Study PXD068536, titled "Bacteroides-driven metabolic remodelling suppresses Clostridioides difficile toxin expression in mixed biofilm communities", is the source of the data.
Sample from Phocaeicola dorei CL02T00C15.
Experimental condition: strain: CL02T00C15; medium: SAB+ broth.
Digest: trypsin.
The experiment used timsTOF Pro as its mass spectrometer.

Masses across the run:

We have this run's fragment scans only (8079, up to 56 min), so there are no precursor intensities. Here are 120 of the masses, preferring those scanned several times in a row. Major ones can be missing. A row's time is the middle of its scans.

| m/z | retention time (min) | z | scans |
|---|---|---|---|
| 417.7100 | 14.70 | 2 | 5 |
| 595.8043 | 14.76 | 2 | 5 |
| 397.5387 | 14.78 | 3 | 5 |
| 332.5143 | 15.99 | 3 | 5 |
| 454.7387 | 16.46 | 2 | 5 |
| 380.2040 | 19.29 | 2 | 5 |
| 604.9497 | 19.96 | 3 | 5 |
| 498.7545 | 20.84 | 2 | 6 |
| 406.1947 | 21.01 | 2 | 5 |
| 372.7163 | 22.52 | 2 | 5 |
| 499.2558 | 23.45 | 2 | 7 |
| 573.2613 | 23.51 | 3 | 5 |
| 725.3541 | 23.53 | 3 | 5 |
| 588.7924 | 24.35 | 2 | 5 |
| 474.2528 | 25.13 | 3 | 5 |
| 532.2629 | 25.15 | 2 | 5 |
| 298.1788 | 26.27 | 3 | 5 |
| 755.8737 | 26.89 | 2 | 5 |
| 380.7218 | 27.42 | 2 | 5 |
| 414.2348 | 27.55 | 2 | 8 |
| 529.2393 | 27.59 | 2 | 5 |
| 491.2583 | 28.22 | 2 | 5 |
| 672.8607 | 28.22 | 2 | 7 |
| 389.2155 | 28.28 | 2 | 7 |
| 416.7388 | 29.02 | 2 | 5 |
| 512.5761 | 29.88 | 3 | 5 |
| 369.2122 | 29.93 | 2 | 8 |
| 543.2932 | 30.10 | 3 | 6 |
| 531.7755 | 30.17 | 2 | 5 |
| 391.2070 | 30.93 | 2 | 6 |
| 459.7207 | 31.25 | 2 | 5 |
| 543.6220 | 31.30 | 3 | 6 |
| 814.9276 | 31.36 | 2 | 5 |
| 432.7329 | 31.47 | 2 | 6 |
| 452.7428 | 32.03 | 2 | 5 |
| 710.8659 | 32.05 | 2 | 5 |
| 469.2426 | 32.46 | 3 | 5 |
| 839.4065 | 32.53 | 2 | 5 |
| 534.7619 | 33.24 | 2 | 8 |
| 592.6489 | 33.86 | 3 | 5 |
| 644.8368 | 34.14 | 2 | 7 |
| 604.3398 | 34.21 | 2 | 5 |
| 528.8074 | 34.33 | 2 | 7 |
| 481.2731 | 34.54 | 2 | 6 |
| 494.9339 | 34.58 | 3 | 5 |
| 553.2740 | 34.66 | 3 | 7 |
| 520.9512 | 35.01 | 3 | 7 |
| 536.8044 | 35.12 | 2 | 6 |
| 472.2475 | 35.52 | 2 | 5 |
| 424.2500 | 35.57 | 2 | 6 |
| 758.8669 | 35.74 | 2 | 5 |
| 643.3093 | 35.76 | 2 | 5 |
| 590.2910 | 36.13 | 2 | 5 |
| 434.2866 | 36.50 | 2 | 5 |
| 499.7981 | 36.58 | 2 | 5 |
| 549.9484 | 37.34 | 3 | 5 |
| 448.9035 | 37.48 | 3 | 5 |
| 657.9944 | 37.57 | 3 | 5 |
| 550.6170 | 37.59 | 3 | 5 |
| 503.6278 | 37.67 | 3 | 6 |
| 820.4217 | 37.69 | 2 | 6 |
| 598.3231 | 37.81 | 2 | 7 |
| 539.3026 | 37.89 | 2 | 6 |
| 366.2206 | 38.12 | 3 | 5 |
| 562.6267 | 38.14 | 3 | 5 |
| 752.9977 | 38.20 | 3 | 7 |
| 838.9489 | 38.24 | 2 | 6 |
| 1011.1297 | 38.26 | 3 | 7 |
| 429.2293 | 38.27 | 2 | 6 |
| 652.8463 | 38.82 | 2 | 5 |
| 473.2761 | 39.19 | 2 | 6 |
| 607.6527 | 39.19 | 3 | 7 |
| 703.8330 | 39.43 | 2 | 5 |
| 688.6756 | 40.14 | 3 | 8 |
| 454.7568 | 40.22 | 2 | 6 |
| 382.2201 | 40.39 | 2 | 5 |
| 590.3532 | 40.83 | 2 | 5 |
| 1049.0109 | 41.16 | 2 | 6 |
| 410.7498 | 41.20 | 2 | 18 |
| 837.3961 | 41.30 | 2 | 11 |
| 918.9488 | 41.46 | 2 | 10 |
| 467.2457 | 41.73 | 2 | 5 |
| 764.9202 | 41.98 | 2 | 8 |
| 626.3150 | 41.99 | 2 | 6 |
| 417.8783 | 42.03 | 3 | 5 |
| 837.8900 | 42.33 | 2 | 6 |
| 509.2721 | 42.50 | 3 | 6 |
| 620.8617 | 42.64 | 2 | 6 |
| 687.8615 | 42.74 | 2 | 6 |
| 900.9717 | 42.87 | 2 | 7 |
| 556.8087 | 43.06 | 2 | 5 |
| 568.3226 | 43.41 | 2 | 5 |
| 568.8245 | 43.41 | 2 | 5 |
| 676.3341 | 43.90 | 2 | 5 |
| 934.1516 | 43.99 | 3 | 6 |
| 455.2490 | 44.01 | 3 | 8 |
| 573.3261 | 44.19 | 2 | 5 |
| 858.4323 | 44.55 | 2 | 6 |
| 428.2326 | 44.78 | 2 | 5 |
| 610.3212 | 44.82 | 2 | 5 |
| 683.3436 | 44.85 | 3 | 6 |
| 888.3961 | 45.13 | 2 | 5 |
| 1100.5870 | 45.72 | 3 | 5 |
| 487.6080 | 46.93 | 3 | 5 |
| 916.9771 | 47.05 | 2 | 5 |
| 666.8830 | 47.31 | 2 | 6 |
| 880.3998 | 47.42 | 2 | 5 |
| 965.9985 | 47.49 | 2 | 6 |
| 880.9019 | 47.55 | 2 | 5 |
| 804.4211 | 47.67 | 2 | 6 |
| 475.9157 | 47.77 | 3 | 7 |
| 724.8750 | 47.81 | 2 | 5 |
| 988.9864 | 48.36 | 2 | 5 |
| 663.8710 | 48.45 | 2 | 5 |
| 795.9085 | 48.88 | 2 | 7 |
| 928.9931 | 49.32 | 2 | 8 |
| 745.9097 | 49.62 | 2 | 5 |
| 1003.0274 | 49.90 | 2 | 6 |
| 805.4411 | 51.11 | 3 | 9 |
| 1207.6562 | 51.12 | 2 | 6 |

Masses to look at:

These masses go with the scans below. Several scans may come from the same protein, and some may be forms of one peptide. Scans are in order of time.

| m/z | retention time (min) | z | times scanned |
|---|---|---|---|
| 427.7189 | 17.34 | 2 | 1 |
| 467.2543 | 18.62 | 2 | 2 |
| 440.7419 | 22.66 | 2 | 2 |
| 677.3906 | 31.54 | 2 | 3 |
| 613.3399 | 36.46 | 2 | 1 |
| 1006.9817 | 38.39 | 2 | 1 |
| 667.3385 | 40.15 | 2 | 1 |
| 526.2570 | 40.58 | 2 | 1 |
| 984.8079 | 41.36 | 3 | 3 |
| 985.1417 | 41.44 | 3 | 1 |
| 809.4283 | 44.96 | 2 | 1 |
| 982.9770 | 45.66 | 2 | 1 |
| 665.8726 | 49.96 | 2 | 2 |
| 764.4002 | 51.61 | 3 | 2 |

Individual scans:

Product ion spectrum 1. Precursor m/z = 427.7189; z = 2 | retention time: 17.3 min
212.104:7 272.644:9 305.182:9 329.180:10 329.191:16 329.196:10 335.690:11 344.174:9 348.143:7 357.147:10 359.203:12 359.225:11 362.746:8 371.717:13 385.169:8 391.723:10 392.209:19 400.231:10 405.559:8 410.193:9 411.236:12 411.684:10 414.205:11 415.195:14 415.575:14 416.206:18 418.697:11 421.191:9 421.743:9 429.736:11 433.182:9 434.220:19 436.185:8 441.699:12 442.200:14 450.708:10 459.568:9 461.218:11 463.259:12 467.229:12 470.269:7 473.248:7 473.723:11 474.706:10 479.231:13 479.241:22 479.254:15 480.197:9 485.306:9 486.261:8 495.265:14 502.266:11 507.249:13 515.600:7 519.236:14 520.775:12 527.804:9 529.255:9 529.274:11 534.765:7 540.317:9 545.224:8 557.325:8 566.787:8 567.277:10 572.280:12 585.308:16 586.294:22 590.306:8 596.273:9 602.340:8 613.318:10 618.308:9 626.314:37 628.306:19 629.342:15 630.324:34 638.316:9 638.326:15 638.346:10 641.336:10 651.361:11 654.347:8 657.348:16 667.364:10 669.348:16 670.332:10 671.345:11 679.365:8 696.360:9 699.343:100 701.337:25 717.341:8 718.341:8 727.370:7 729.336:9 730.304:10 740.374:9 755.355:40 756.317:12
Top hit: VEYASGTK
Est. probability: 0.85
Runners-up: something unlisted (prob. 0.15)
Protein: Acyl-CoA dehydrogenase (E1J06_17690, A0AAX2R929)
Fragment ions: y3 (305.18), y4 (392.21), y6 (626.31), y7 (755.36)

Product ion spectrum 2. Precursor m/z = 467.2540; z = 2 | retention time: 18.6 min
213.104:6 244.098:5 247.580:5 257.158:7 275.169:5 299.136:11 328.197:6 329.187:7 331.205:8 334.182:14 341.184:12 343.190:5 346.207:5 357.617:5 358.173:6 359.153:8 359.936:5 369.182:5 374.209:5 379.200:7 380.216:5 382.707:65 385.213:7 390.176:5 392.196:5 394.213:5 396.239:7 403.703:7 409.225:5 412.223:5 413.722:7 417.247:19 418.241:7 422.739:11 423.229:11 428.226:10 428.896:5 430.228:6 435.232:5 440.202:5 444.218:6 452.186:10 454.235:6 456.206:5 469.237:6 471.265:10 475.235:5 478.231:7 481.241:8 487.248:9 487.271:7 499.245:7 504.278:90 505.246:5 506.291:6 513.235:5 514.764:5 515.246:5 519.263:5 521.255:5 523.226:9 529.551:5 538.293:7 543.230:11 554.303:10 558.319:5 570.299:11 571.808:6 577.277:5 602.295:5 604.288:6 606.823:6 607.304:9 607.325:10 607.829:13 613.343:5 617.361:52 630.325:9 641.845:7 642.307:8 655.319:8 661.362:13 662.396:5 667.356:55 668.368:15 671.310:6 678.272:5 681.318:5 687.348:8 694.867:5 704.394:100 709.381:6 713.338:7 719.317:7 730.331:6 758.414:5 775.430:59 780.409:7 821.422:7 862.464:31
Top hit: ASASLSAAQK
Est. probability: 0.99
Protein: Membrane protein (CE91St7_08910, A0A076IZC8)
Fragment ions: y2 (275.17), b4-H2O (299.14), y3-H2O (328.20), y3-NH3 (329.19), y3 (346.21), internal SAAQ (358.17), b5-H2O (412.22), y4 (417.25), b5 (430.23), y5-NH3 (487.25), b6-H2O (499.25), y5 (504.28), y6 (617.36), y7 (704.39), y8-NH3 (758.41), y8 (775.43), y9 (862.46)

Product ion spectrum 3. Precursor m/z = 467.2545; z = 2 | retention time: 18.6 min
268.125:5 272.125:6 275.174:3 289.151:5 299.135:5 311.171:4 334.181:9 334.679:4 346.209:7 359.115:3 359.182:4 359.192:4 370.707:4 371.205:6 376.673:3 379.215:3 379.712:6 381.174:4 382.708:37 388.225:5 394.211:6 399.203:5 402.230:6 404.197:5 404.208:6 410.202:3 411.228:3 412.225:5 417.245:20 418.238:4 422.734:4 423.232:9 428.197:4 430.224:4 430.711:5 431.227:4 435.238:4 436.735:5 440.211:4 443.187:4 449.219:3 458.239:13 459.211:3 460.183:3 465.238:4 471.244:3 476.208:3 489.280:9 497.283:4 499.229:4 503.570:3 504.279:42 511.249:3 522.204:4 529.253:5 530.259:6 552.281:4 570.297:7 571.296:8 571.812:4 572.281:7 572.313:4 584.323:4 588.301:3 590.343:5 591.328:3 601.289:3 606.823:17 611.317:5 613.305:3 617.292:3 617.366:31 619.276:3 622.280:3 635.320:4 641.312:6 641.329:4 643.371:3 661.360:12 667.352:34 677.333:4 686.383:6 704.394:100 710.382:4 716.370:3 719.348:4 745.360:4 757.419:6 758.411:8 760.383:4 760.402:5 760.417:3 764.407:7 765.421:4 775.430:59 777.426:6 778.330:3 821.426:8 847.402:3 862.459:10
Same precursor as scan 2 and at about the same time. Shared peaks include scan 2's y2, y3, y4, y5, y6, y7, y8 and y9.
Top hit: ASASLSAAQK
Est. probability: 0.99
Protein: Membrane protein (CE91St7_08910, A0A076IZC8)
Fragment ions: y2 (275.17), b4-H2O (299.14), y3 (346.21), internal SASL (359.19), y8-H2O++ (379.22), y8-NH3++ (379.71), y8++ (388.23), b5-H2O (412.23), y4 (417.25), y9-H2O++ (422.73), b5 (430.22), y5 (504.28), b7-H2O (570.30), b7 (588.30), y6 (617.37), b8-H2O (641.33), y7-H2O (686.38), y7 (704.39), y8-H2O (757.42), y8-NH3 (758.41), y8 (775.43), y9 (862.46)

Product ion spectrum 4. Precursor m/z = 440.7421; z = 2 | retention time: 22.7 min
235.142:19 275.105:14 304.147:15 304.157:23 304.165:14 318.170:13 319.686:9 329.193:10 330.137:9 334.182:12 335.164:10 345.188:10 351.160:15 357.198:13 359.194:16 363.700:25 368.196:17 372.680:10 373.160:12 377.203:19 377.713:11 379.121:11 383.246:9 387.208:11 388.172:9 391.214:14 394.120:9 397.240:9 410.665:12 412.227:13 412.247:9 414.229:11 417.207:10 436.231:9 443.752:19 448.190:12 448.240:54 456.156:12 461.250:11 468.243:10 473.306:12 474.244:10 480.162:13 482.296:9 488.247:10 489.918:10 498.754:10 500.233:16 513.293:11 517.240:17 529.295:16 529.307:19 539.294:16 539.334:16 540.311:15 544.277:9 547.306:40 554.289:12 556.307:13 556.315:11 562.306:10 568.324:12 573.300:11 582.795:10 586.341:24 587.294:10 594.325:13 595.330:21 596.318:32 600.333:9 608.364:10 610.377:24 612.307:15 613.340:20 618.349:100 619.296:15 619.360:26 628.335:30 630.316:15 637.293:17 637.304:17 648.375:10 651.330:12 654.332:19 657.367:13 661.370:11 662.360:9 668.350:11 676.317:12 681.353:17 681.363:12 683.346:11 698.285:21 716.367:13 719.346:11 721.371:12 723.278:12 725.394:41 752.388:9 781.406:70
Top hit: VYAVAETK
Est. probability: 0.99
Protein: DJ-1/PfpI family protein (RVH45_13930, A0AAE4LVW4)
Fragment ions: a2 (235.14), b3 (334.18), y3-H2O (359.19), y3 (377.20), y7++ (391.21), y4 (448.24), y5-H2O (529.30), y5 (547.31), y6-H2O (600.33), y6 (618.35), b7-H2O (716.37), y7 (781.41)

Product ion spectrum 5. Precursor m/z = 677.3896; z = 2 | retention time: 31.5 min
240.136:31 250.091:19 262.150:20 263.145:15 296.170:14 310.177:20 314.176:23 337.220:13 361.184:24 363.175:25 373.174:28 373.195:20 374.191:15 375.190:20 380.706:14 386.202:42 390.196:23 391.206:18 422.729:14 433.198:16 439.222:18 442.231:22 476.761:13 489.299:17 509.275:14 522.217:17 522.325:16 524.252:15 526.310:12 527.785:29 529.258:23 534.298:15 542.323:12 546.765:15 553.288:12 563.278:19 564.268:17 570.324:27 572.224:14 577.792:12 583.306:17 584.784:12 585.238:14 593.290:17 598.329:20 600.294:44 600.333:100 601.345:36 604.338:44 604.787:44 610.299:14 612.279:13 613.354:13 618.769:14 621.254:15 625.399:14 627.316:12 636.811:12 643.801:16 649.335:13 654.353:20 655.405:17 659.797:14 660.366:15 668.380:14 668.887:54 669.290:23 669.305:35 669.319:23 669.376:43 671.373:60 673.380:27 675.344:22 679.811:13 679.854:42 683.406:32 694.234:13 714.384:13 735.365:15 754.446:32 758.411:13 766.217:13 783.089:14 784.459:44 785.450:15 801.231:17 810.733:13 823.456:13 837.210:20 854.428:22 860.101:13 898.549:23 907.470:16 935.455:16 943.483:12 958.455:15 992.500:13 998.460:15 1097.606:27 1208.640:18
Top hit: KQEALIAPIQDK
Est. probability: 0.99
Protein: Membrane protein (CE91St7_08910, A0A076IZC8)
Fragment ions: b2-NH3 (240.14), y3-NH3 (373.17), b3 (386.20), y3 (390.20), b4-H2O (439.22), internal QEAL (442.23), b5-NH3 (553.29), b5 (570.32), y5-NH3 (583.31), y5 (600.33), b11++ (604.34), y11++ (613.35), y6-NH3 (654.35), parent-H2O++ (668.38), parent-NH3++ (668.89), y6 (671.37), b6 (683.41), b7 (754.45), y7 (784.46), y10 (1097.61), y11-NH3 (1208.64)

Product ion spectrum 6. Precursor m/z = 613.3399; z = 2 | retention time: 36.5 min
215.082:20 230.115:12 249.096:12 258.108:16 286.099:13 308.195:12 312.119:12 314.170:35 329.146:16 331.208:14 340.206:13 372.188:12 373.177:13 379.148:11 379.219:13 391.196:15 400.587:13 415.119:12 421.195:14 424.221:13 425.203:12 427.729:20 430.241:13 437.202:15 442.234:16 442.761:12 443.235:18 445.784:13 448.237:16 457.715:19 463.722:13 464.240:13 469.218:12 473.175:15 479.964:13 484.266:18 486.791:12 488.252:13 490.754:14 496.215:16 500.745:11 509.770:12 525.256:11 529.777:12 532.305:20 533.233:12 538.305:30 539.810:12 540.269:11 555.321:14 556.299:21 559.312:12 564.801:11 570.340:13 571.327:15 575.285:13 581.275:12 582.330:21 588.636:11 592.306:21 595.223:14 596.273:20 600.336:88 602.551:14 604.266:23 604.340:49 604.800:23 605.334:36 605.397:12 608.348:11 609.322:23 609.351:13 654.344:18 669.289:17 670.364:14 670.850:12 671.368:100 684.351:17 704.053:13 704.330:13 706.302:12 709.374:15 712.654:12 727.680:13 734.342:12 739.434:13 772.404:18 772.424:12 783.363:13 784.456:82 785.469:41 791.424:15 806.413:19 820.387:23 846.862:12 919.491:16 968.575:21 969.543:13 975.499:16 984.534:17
Compared with scan 5, this peptide measures about 128.10 Da lighter. Recurring here: scan 5's y5, y6 and y7. Moved by the same mass: that scan's b3 to 258.11 (b2 here), b5 to 442.23 (b4 here).
Top hit: QEALIAPIQDK
Est. probability: 0.99
Protein: Membrane protein (CE91St7_08910, A0A076IZC8)
Fragment ions: a2 (230.12), b2 (258.11), b3-NH3 (312.12), internal EAL (314.17), b3 (329.15), y3-H2O (372.19), y3-NH3 (373.18), b4-H2O (424.22), b4-NH3 (425.20), b4 (442.23), b5 (555.32), y5-H2O (582.33), y5 (600.34), parent-H2O++ (604.34), b6-H2O (608.35), b6-NH3 (609.32), y6-NH3 (654.34), y6 (671.37), y7 (784.46), y9 (968.58)

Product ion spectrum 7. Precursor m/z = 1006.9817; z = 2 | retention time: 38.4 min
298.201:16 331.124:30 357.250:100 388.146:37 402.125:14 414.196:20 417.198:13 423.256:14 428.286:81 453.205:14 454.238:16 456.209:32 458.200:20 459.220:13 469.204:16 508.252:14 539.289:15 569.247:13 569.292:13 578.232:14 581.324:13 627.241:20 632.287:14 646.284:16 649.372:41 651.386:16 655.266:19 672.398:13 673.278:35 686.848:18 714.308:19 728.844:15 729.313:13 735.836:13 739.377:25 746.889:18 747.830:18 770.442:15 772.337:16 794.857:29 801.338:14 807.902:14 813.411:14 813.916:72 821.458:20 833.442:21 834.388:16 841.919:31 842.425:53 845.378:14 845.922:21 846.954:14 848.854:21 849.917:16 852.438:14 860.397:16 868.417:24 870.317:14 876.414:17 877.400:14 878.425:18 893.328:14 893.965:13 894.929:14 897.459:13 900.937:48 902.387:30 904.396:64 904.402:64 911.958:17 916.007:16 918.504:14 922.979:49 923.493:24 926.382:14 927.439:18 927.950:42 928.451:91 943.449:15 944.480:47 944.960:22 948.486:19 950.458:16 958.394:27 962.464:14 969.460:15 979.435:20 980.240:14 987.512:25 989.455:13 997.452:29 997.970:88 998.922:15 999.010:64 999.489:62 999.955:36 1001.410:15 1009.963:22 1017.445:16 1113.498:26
Top hit: SAGN[Deamidated]GPTSQTGSFATGYAPIK
Est. probability: 0.70
Runners-up: something unlisted (prob. 0.30)
Protein: RagB/SusD family nutrient uptake outer membrane protein (QNN11_20065, A0AA95HN50), if the peptide is right
Fragment ions: b4 (331.12), y3 (357.25), b5 (388.15), internal PTSQ (414.20), y4 (428.29), b8-H2O (655.27), b8 (673.28), b9 (801.34), y16++ (813.41), y17++ (841.92), y17++ iso1 (842.43), b10 (902.39), y19++ (927.95), y19++ iso1 (928.45), parent-H2O++ (997.97)

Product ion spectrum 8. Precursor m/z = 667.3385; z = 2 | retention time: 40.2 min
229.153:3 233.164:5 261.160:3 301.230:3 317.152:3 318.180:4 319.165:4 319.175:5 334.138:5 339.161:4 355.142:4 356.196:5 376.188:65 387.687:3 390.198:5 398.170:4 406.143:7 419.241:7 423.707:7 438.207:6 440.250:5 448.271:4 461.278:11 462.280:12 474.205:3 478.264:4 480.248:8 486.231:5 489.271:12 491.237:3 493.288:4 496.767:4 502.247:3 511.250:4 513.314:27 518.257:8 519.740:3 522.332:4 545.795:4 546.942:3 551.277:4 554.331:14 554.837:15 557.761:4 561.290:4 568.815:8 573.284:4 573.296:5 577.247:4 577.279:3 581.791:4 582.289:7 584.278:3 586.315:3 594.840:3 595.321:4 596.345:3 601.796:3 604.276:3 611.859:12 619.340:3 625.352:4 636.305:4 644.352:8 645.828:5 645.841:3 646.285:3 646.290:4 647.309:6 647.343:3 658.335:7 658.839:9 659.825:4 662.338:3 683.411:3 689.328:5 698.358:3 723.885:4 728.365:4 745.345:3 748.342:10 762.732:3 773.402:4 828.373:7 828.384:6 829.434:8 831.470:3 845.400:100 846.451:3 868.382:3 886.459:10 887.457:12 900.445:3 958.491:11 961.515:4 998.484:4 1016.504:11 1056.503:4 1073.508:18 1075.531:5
Top hit: FLDLPTEQQDK
Est. probability: 0.99
Protein: Biopolymer transporter ExbD (DWW04_18500, A0A076J5F2)
Fragment ions: a2 (233.16), b2 (261.16), b3 (376.19), y3 (390.20), a4 (461.28), b4 (489.27), y4 (518.26), b5 (586.32), parent-H2O++ (658.34), parent-H2O++ iso1 (658.84), y6 (748.34), y7-NH3 (828.37), y7 (845.40), y8 (958.49), y9 (1073.51)
Another precursor seems to contribute: IGFEGGQMPLQR/2 at m/z 666.84, with b3 (318.18), y4 (513.31), y5 (644.35), b7 (689.33), y7 (829.43), y8 (886.46)

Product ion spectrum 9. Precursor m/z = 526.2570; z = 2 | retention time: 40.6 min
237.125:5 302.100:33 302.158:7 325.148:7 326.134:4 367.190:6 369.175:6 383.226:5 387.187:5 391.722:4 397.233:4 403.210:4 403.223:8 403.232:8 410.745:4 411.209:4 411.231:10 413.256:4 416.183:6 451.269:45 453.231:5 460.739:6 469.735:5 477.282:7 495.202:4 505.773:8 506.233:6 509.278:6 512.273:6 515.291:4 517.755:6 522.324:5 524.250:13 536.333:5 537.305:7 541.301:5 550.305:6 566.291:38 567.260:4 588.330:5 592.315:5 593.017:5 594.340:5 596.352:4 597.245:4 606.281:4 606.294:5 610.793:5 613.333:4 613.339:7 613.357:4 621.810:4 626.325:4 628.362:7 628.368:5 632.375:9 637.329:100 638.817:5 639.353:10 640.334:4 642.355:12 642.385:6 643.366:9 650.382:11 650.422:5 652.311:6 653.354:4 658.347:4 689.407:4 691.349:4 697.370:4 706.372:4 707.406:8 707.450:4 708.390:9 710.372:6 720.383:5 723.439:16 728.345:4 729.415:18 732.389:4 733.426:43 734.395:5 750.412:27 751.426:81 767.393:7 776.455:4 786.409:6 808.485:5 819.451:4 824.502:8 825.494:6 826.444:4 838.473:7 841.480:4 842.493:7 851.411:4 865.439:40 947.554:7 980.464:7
Top hit: ADDLADYRL
Est. probability: 0.99
Protein: Acyl-CoA dehydrogenase (E1J06_17690, A0AAX2R929)
Fragment ions: b3 (302.10), y3 (451.27), internal ADYR (506.23), y4 (566.29), y5 (637.33), y6 (750.41), y7 (865.44), y8 (980.46)

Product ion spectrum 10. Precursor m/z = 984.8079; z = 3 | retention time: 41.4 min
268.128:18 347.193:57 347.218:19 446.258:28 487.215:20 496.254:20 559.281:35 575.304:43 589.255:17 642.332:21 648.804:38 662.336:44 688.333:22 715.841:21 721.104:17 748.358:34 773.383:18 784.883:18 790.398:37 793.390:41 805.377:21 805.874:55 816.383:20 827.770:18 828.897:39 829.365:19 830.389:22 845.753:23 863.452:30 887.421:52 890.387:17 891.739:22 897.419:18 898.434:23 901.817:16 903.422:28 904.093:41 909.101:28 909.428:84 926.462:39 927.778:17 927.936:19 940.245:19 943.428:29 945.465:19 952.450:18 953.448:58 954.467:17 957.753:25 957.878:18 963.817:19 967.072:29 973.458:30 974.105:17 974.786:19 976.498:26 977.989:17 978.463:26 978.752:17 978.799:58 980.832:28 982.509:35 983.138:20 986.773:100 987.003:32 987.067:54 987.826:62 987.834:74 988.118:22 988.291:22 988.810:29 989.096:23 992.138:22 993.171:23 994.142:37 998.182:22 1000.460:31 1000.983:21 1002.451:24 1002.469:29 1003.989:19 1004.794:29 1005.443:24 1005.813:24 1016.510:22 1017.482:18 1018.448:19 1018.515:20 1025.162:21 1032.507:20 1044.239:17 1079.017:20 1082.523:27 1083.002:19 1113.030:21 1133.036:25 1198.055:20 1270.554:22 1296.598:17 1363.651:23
Top hit: NIPAYEQANTQLNQASQQYQSEVEAK
Est. probability: 0.99
Protein: Membrane protein (CE91St7_08910, A0A076IZC8)
Fragment ions: y3 (347.19), y4 (446.26), b5 (559.28), y5 (575.30), internal PAYEQ (589.26), y11++ (648.80), y6 (662.34), b6 (688.33), y13++ (748.36), y7 (790.40), y14++ (805.38), b7 (816.38), b8 (887.42), y8 (953.45), parent-H2O+++ (978.80), y20++ (1133.04), y11 (1296.60)

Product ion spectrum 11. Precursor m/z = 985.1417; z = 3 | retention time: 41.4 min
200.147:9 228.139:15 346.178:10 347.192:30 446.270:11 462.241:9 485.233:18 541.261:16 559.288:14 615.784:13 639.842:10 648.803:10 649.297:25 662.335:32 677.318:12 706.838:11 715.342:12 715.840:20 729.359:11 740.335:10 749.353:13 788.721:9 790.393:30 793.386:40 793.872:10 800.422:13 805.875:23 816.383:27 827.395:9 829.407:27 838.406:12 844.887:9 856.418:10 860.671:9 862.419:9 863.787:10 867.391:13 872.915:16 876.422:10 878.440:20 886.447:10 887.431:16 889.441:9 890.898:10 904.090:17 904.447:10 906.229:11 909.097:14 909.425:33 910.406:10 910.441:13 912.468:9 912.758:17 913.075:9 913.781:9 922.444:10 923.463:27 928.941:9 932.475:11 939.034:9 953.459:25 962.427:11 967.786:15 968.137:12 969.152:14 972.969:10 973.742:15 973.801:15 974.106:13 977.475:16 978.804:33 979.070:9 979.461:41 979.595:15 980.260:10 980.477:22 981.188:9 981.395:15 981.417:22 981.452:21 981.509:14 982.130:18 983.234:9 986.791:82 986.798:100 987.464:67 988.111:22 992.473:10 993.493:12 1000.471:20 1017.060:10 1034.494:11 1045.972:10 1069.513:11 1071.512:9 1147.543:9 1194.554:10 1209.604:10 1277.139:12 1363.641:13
Top hit: NIPAYEQANTQLNQASQQYQSEVEAK via the M+1 peak
Est. probability: 0.70
Runners-up: NIPAYEQANTQLNQ[Deamidated]ASQQYQSEVEAK (prob. 0.05); NIPAYEQANTQLN[Deamidated]QASQQYQSEVEAK (prob. 0.05); something unlisted (prob. 0.20)
Protein: Membrane protein (CE91St7_08910, A0A076IZC8), if the peptide is right
Fragment ions for the first candidate: y3 (347.19), y9++ (541.26), b5 (559.29), y11++ (648.80), y6 (662.34), y7 (790.39), b7 (816.38), b8 (887.43), y24+++ (909.10), y24+++ iso1 (909.43), y8 (953.46), parent-H2O+++ (978.80)

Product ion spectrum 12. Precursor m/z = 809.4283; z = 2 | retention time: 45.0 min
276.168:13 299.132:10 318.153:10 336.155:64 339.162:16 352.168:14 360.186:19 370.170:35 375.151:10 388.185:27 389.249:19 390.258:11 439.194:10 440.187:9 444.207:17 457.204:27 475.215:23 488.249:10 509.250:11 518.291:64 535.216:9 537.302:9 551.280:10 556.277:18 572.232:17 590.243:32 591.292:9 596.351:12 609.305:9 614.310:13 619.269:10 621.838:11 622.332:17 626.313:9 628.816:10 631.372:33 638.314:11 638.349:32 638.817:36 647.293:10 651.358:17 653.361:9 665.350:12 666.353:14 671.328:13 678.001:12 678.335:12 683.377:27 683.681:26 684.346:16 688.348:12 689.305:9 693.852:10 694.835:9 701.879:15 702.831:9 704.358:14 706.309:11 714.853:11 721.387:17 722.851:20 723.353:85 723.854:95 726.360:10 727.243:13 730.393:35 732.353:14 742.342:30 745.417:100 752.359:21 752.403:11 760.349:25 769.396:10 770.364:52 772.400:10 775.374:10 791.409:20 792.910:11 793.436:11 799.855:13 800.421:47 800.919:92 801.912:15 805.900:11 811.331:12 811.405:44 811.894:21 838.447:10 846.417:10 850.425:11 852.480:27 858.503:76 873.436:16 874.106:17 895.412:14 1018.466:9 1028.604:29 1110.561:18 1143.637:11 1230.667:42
Top hit: GTGTASDGLINIELTR
Est. probability: 0.99
Protein: RagB/SusD family nutrient uptake outer membrane protein (QNN11_20065, A0AA95HN50)
Fragment ions: y2 (276.17), b4-H2O (299.13), a5 (360.19), b5-H2O (370.17), internal TASD (375.15), b5 (388.19), y3 (389.25), b6-H2O (457.20), b6 (475.22), y4 (518.29), b7-H2O (572.23), b7 (590.24), y5 (631.37), y12++ (651.36), y13++ (701.88), y14-H2O++ (721.39), y14++ (730.39), a9 (732.35), b9-H2O (742.34), y6 (745.42), b9 (760.35), y15-NH3++ (772.40), parent-H2O++ (800.42), parent-NH3++ (800.92), y7 (858.50), b10 (873.44), y9 (1028.60), y10 (1143.64), y11 (1230.67)

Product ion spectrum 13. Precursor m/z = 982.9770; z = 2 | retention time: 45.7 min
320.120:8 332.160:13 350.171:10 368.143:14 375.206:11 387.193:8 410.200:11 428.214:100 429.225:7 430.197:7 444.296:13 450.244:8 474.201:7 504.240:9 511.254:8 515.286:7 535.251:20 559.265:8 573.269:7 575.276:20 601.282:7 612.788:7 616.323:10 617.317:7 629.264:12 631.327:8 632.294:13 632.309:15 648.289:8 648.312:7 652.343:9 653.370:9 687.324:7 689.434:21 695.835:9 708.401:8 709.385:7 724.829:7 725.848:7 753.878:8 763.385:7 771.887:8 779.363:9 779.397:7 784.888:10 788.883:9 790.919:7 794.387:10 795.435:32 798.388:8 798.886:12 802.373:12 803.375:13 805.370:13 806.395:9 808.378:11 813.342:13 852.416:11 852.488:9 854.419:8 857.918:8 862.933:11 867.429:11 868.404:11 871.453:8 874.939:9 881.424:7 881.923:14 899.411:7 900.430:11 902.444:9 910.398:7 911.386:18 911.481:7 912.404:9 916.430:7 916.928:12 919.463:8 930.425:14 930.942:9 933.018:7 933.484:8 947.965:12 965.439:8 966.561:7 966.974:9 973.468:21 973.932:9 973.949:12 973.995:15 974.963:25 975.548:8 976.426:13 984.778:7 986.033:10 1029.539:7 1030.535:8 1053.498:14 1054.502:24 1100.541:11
Top hit: TTFVQDNESFSTYGVLR via the M+1 peak
Est. probability: 0.80
Runners-up: something unlisted (prob. 0.20)
Protein: dTDP-4-dehydrorhamnose 3,5-epimerase (rfbC, A0A858XPS8), if the peptide is right
Fragment ions: b3-H2O (332.16), b3 (350.17), y4 (444.30), y6 (708.40), y7 (795.44), y14-H2O++ (798.89), y15++ (881.42), y15++ iso1 (881.92), parent-H2O++ (973.47), parent-NH3++ (973.95), y9 (1029.54), y9 iso1 (1030.54)

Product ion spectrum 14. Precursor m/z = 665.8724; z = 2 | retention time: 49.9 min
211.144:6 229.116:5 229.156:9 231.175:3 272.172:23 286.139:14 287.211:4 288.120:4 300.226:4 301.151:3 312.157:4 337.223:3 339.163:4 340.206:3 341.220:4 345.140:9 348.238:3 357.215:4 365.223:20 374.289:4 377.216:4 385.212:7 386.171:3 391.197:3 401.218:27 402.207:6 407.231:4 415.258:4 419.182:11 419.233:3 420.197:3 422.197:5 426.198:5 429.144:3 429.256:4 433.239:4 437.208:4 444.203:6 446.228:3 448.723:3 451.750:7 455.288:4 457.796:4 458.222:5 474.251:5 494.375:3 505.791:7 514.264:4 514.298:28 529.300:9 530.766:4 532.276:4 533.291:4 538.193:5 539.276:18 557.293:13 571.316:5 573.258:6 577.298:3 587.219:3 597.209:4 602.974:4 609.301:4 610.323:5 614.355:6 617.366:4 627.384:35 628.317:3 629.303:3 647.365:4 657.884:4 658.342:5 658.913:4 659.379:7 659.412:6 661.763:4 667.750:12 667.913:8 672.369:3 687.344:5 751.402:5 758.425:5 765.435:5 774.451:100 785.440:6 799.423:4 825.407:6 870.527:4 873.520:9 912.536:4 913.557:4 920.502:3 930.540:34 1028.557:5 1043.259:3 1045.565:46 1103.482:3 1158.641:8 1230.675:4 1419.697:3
Top hit: TAIDGVFILEPR
Est. probability: 0.99
Protein: dTDP-4-dehydrorhamnose 3,5-epimerase (rfbC, A0A858XPS8)
Fragment ions: internal ID (229.12), y2 (272.17), internal IDG (286.14), internal IDGV (385.21), y3 (401.22), b5 (458.22), y4 (514.30), a6 (529.30), b6-H2O (539.28), b6 (557.29), y10-NH3++ (571.32), y5 (627.38), y6 (774.45), y7 (873.52), b9 (930.54), y9 (1045.57), y10 (1158.64)

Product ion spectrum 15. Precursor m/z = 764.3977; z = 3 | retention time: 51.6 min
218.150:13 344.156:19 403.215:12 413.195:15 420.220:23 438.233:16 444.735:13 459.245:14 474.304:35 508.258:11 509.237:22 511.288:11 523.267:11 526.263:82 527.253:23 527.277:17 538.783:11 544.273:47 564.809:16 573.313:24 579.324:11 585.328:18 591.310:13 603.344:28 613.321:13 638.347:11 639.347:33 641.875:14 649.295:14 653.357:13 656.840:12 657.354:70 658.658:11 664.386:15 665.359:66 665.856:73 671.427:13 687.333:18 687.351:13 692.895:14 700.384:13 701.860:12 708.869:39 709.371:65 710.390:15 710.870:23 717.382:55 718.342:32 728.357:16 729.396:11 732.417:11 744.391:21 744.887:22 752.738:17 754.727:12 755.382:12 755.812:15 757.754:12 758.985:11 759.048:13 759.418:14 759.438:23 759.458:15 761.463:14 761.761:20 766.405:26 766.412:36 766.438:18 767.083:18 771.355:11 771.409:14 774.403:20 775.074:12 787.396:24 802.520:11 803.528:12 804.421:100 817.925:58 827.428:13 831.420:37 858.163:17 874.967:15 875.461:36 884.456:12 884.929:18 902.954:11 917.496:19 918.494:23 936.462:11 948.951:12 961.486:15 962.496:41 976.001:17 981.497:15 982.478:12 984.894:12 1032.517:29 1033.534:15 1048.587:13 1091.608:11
Top hit: GSAQSIIFASPSIDISNEVLSR
Est. probability: 0.99
Protein: Membrane protein (CE91St7_08910, A0A076IZC8)
Fragment ions: b4 (344.16), y4 (474.30), y9-NH3++ (508.26), b6-H2O (526.26), b6-NH3 (527.25), b6 (544.27), y10-NH3++ (564.81), y10++ (573.31), y5-H2O (585.33), y5 (603.34), internal PSIDIS (613.32), b7-H2O (639.35), y12-NH3++ (656.84), b7 (657.35), y12++ (665.36), y12++ iso1 (665.86), y13++ (708.87), y13++ iso1 (709.37), y6 (717.38), y14++ (744.39), y14++ iso1 (744.89), b8-NH3 (787.40), b8 (804.42), y15++ (817.93), b9 (875.46), y8 (917.50), y8 iso1 (918.49), b10 (962.50), y9 (1032.52)

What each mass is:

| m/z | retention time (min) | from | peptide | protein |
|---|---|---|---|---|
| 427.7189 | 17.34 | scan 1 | VEYASGTK | Acyl-CoA dehydrogenase (A0AAX2R929) |
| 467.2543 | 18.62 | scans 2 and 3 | ASASLSAAQK | Membrane protein (A0A076IZC8) |
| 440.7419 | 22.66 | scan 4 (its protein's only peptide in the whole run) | VYAVAETK | DJ-1/PfpI family protein (A0AAE4LVW4) (rests on one peptide) |
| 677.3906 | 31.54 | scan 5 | KQEALIAPIQDK | Membrane protein (A0A076IZC8) |
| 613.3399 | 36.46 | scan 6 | QEALIAPIQDK | Membrane protein (A0A076IZC8) |
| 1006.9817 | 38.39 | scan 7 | SAGN[Deamidated]GPTSQTGSFATGYAPIK (uncertain) | RagB/SusD family nutrient uptake outer membrane protein (A0AA95HN50), if the peptide is right |
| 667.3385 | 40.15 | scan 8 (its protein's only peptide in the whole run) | FLDLPTEQQDK | Biopolymer transporter ExbD (A0A076J5F2) (rests on one peptide) |
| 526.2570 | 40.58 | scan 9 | ADDLADYRL | Acyl-CoA dehydrogenase (A0AAX2R929) |
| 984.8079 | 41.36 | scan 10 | NIPAYEQANTQLNQASQQYQSEVEAK | Membrane protein (A0A076IZC8) |
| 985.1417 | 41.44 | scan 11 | NIPAYEQANTQLNQASQQYQSEVEAK via the M+1 peak (uncertain) | Membrane protein (A0A076IZC8), if the peptide is right |
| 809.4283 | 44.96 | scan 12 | GTGTASDGLINIELTR | RagB/SusD family nutrient uptake outer membrane protein (A0AA95HN50) |
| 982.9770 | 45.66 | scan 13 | TTFVQDNESFSTYGVLR via the M+1 peak (uncertain) | rfbC, if the peptide is right |
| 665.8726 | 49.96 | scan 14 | TAIDGVFILEPR | rfbC |
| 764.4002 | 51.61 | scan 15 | GSAQSIIFASPSIDISNEVLSR | Membrane protein (A0A076IZC8) |

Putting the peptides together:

- Scans 1 and 9: 2 peptides of Acyl-CoA dehydrogenase (E1J06_17690, A0AAX2R929). These scans cover residues 85-92 and 560-568 of its 568 residues.
- Scans 2, 3, 5, 6, 10 and 15: 5 peptides of Membrane protein (CE91St7_08910, A0A076IZC8). These scans cover residues 34-59, 73-82, 113-124 and 145-166 of its 171 residues. Scan 11 may belong here too.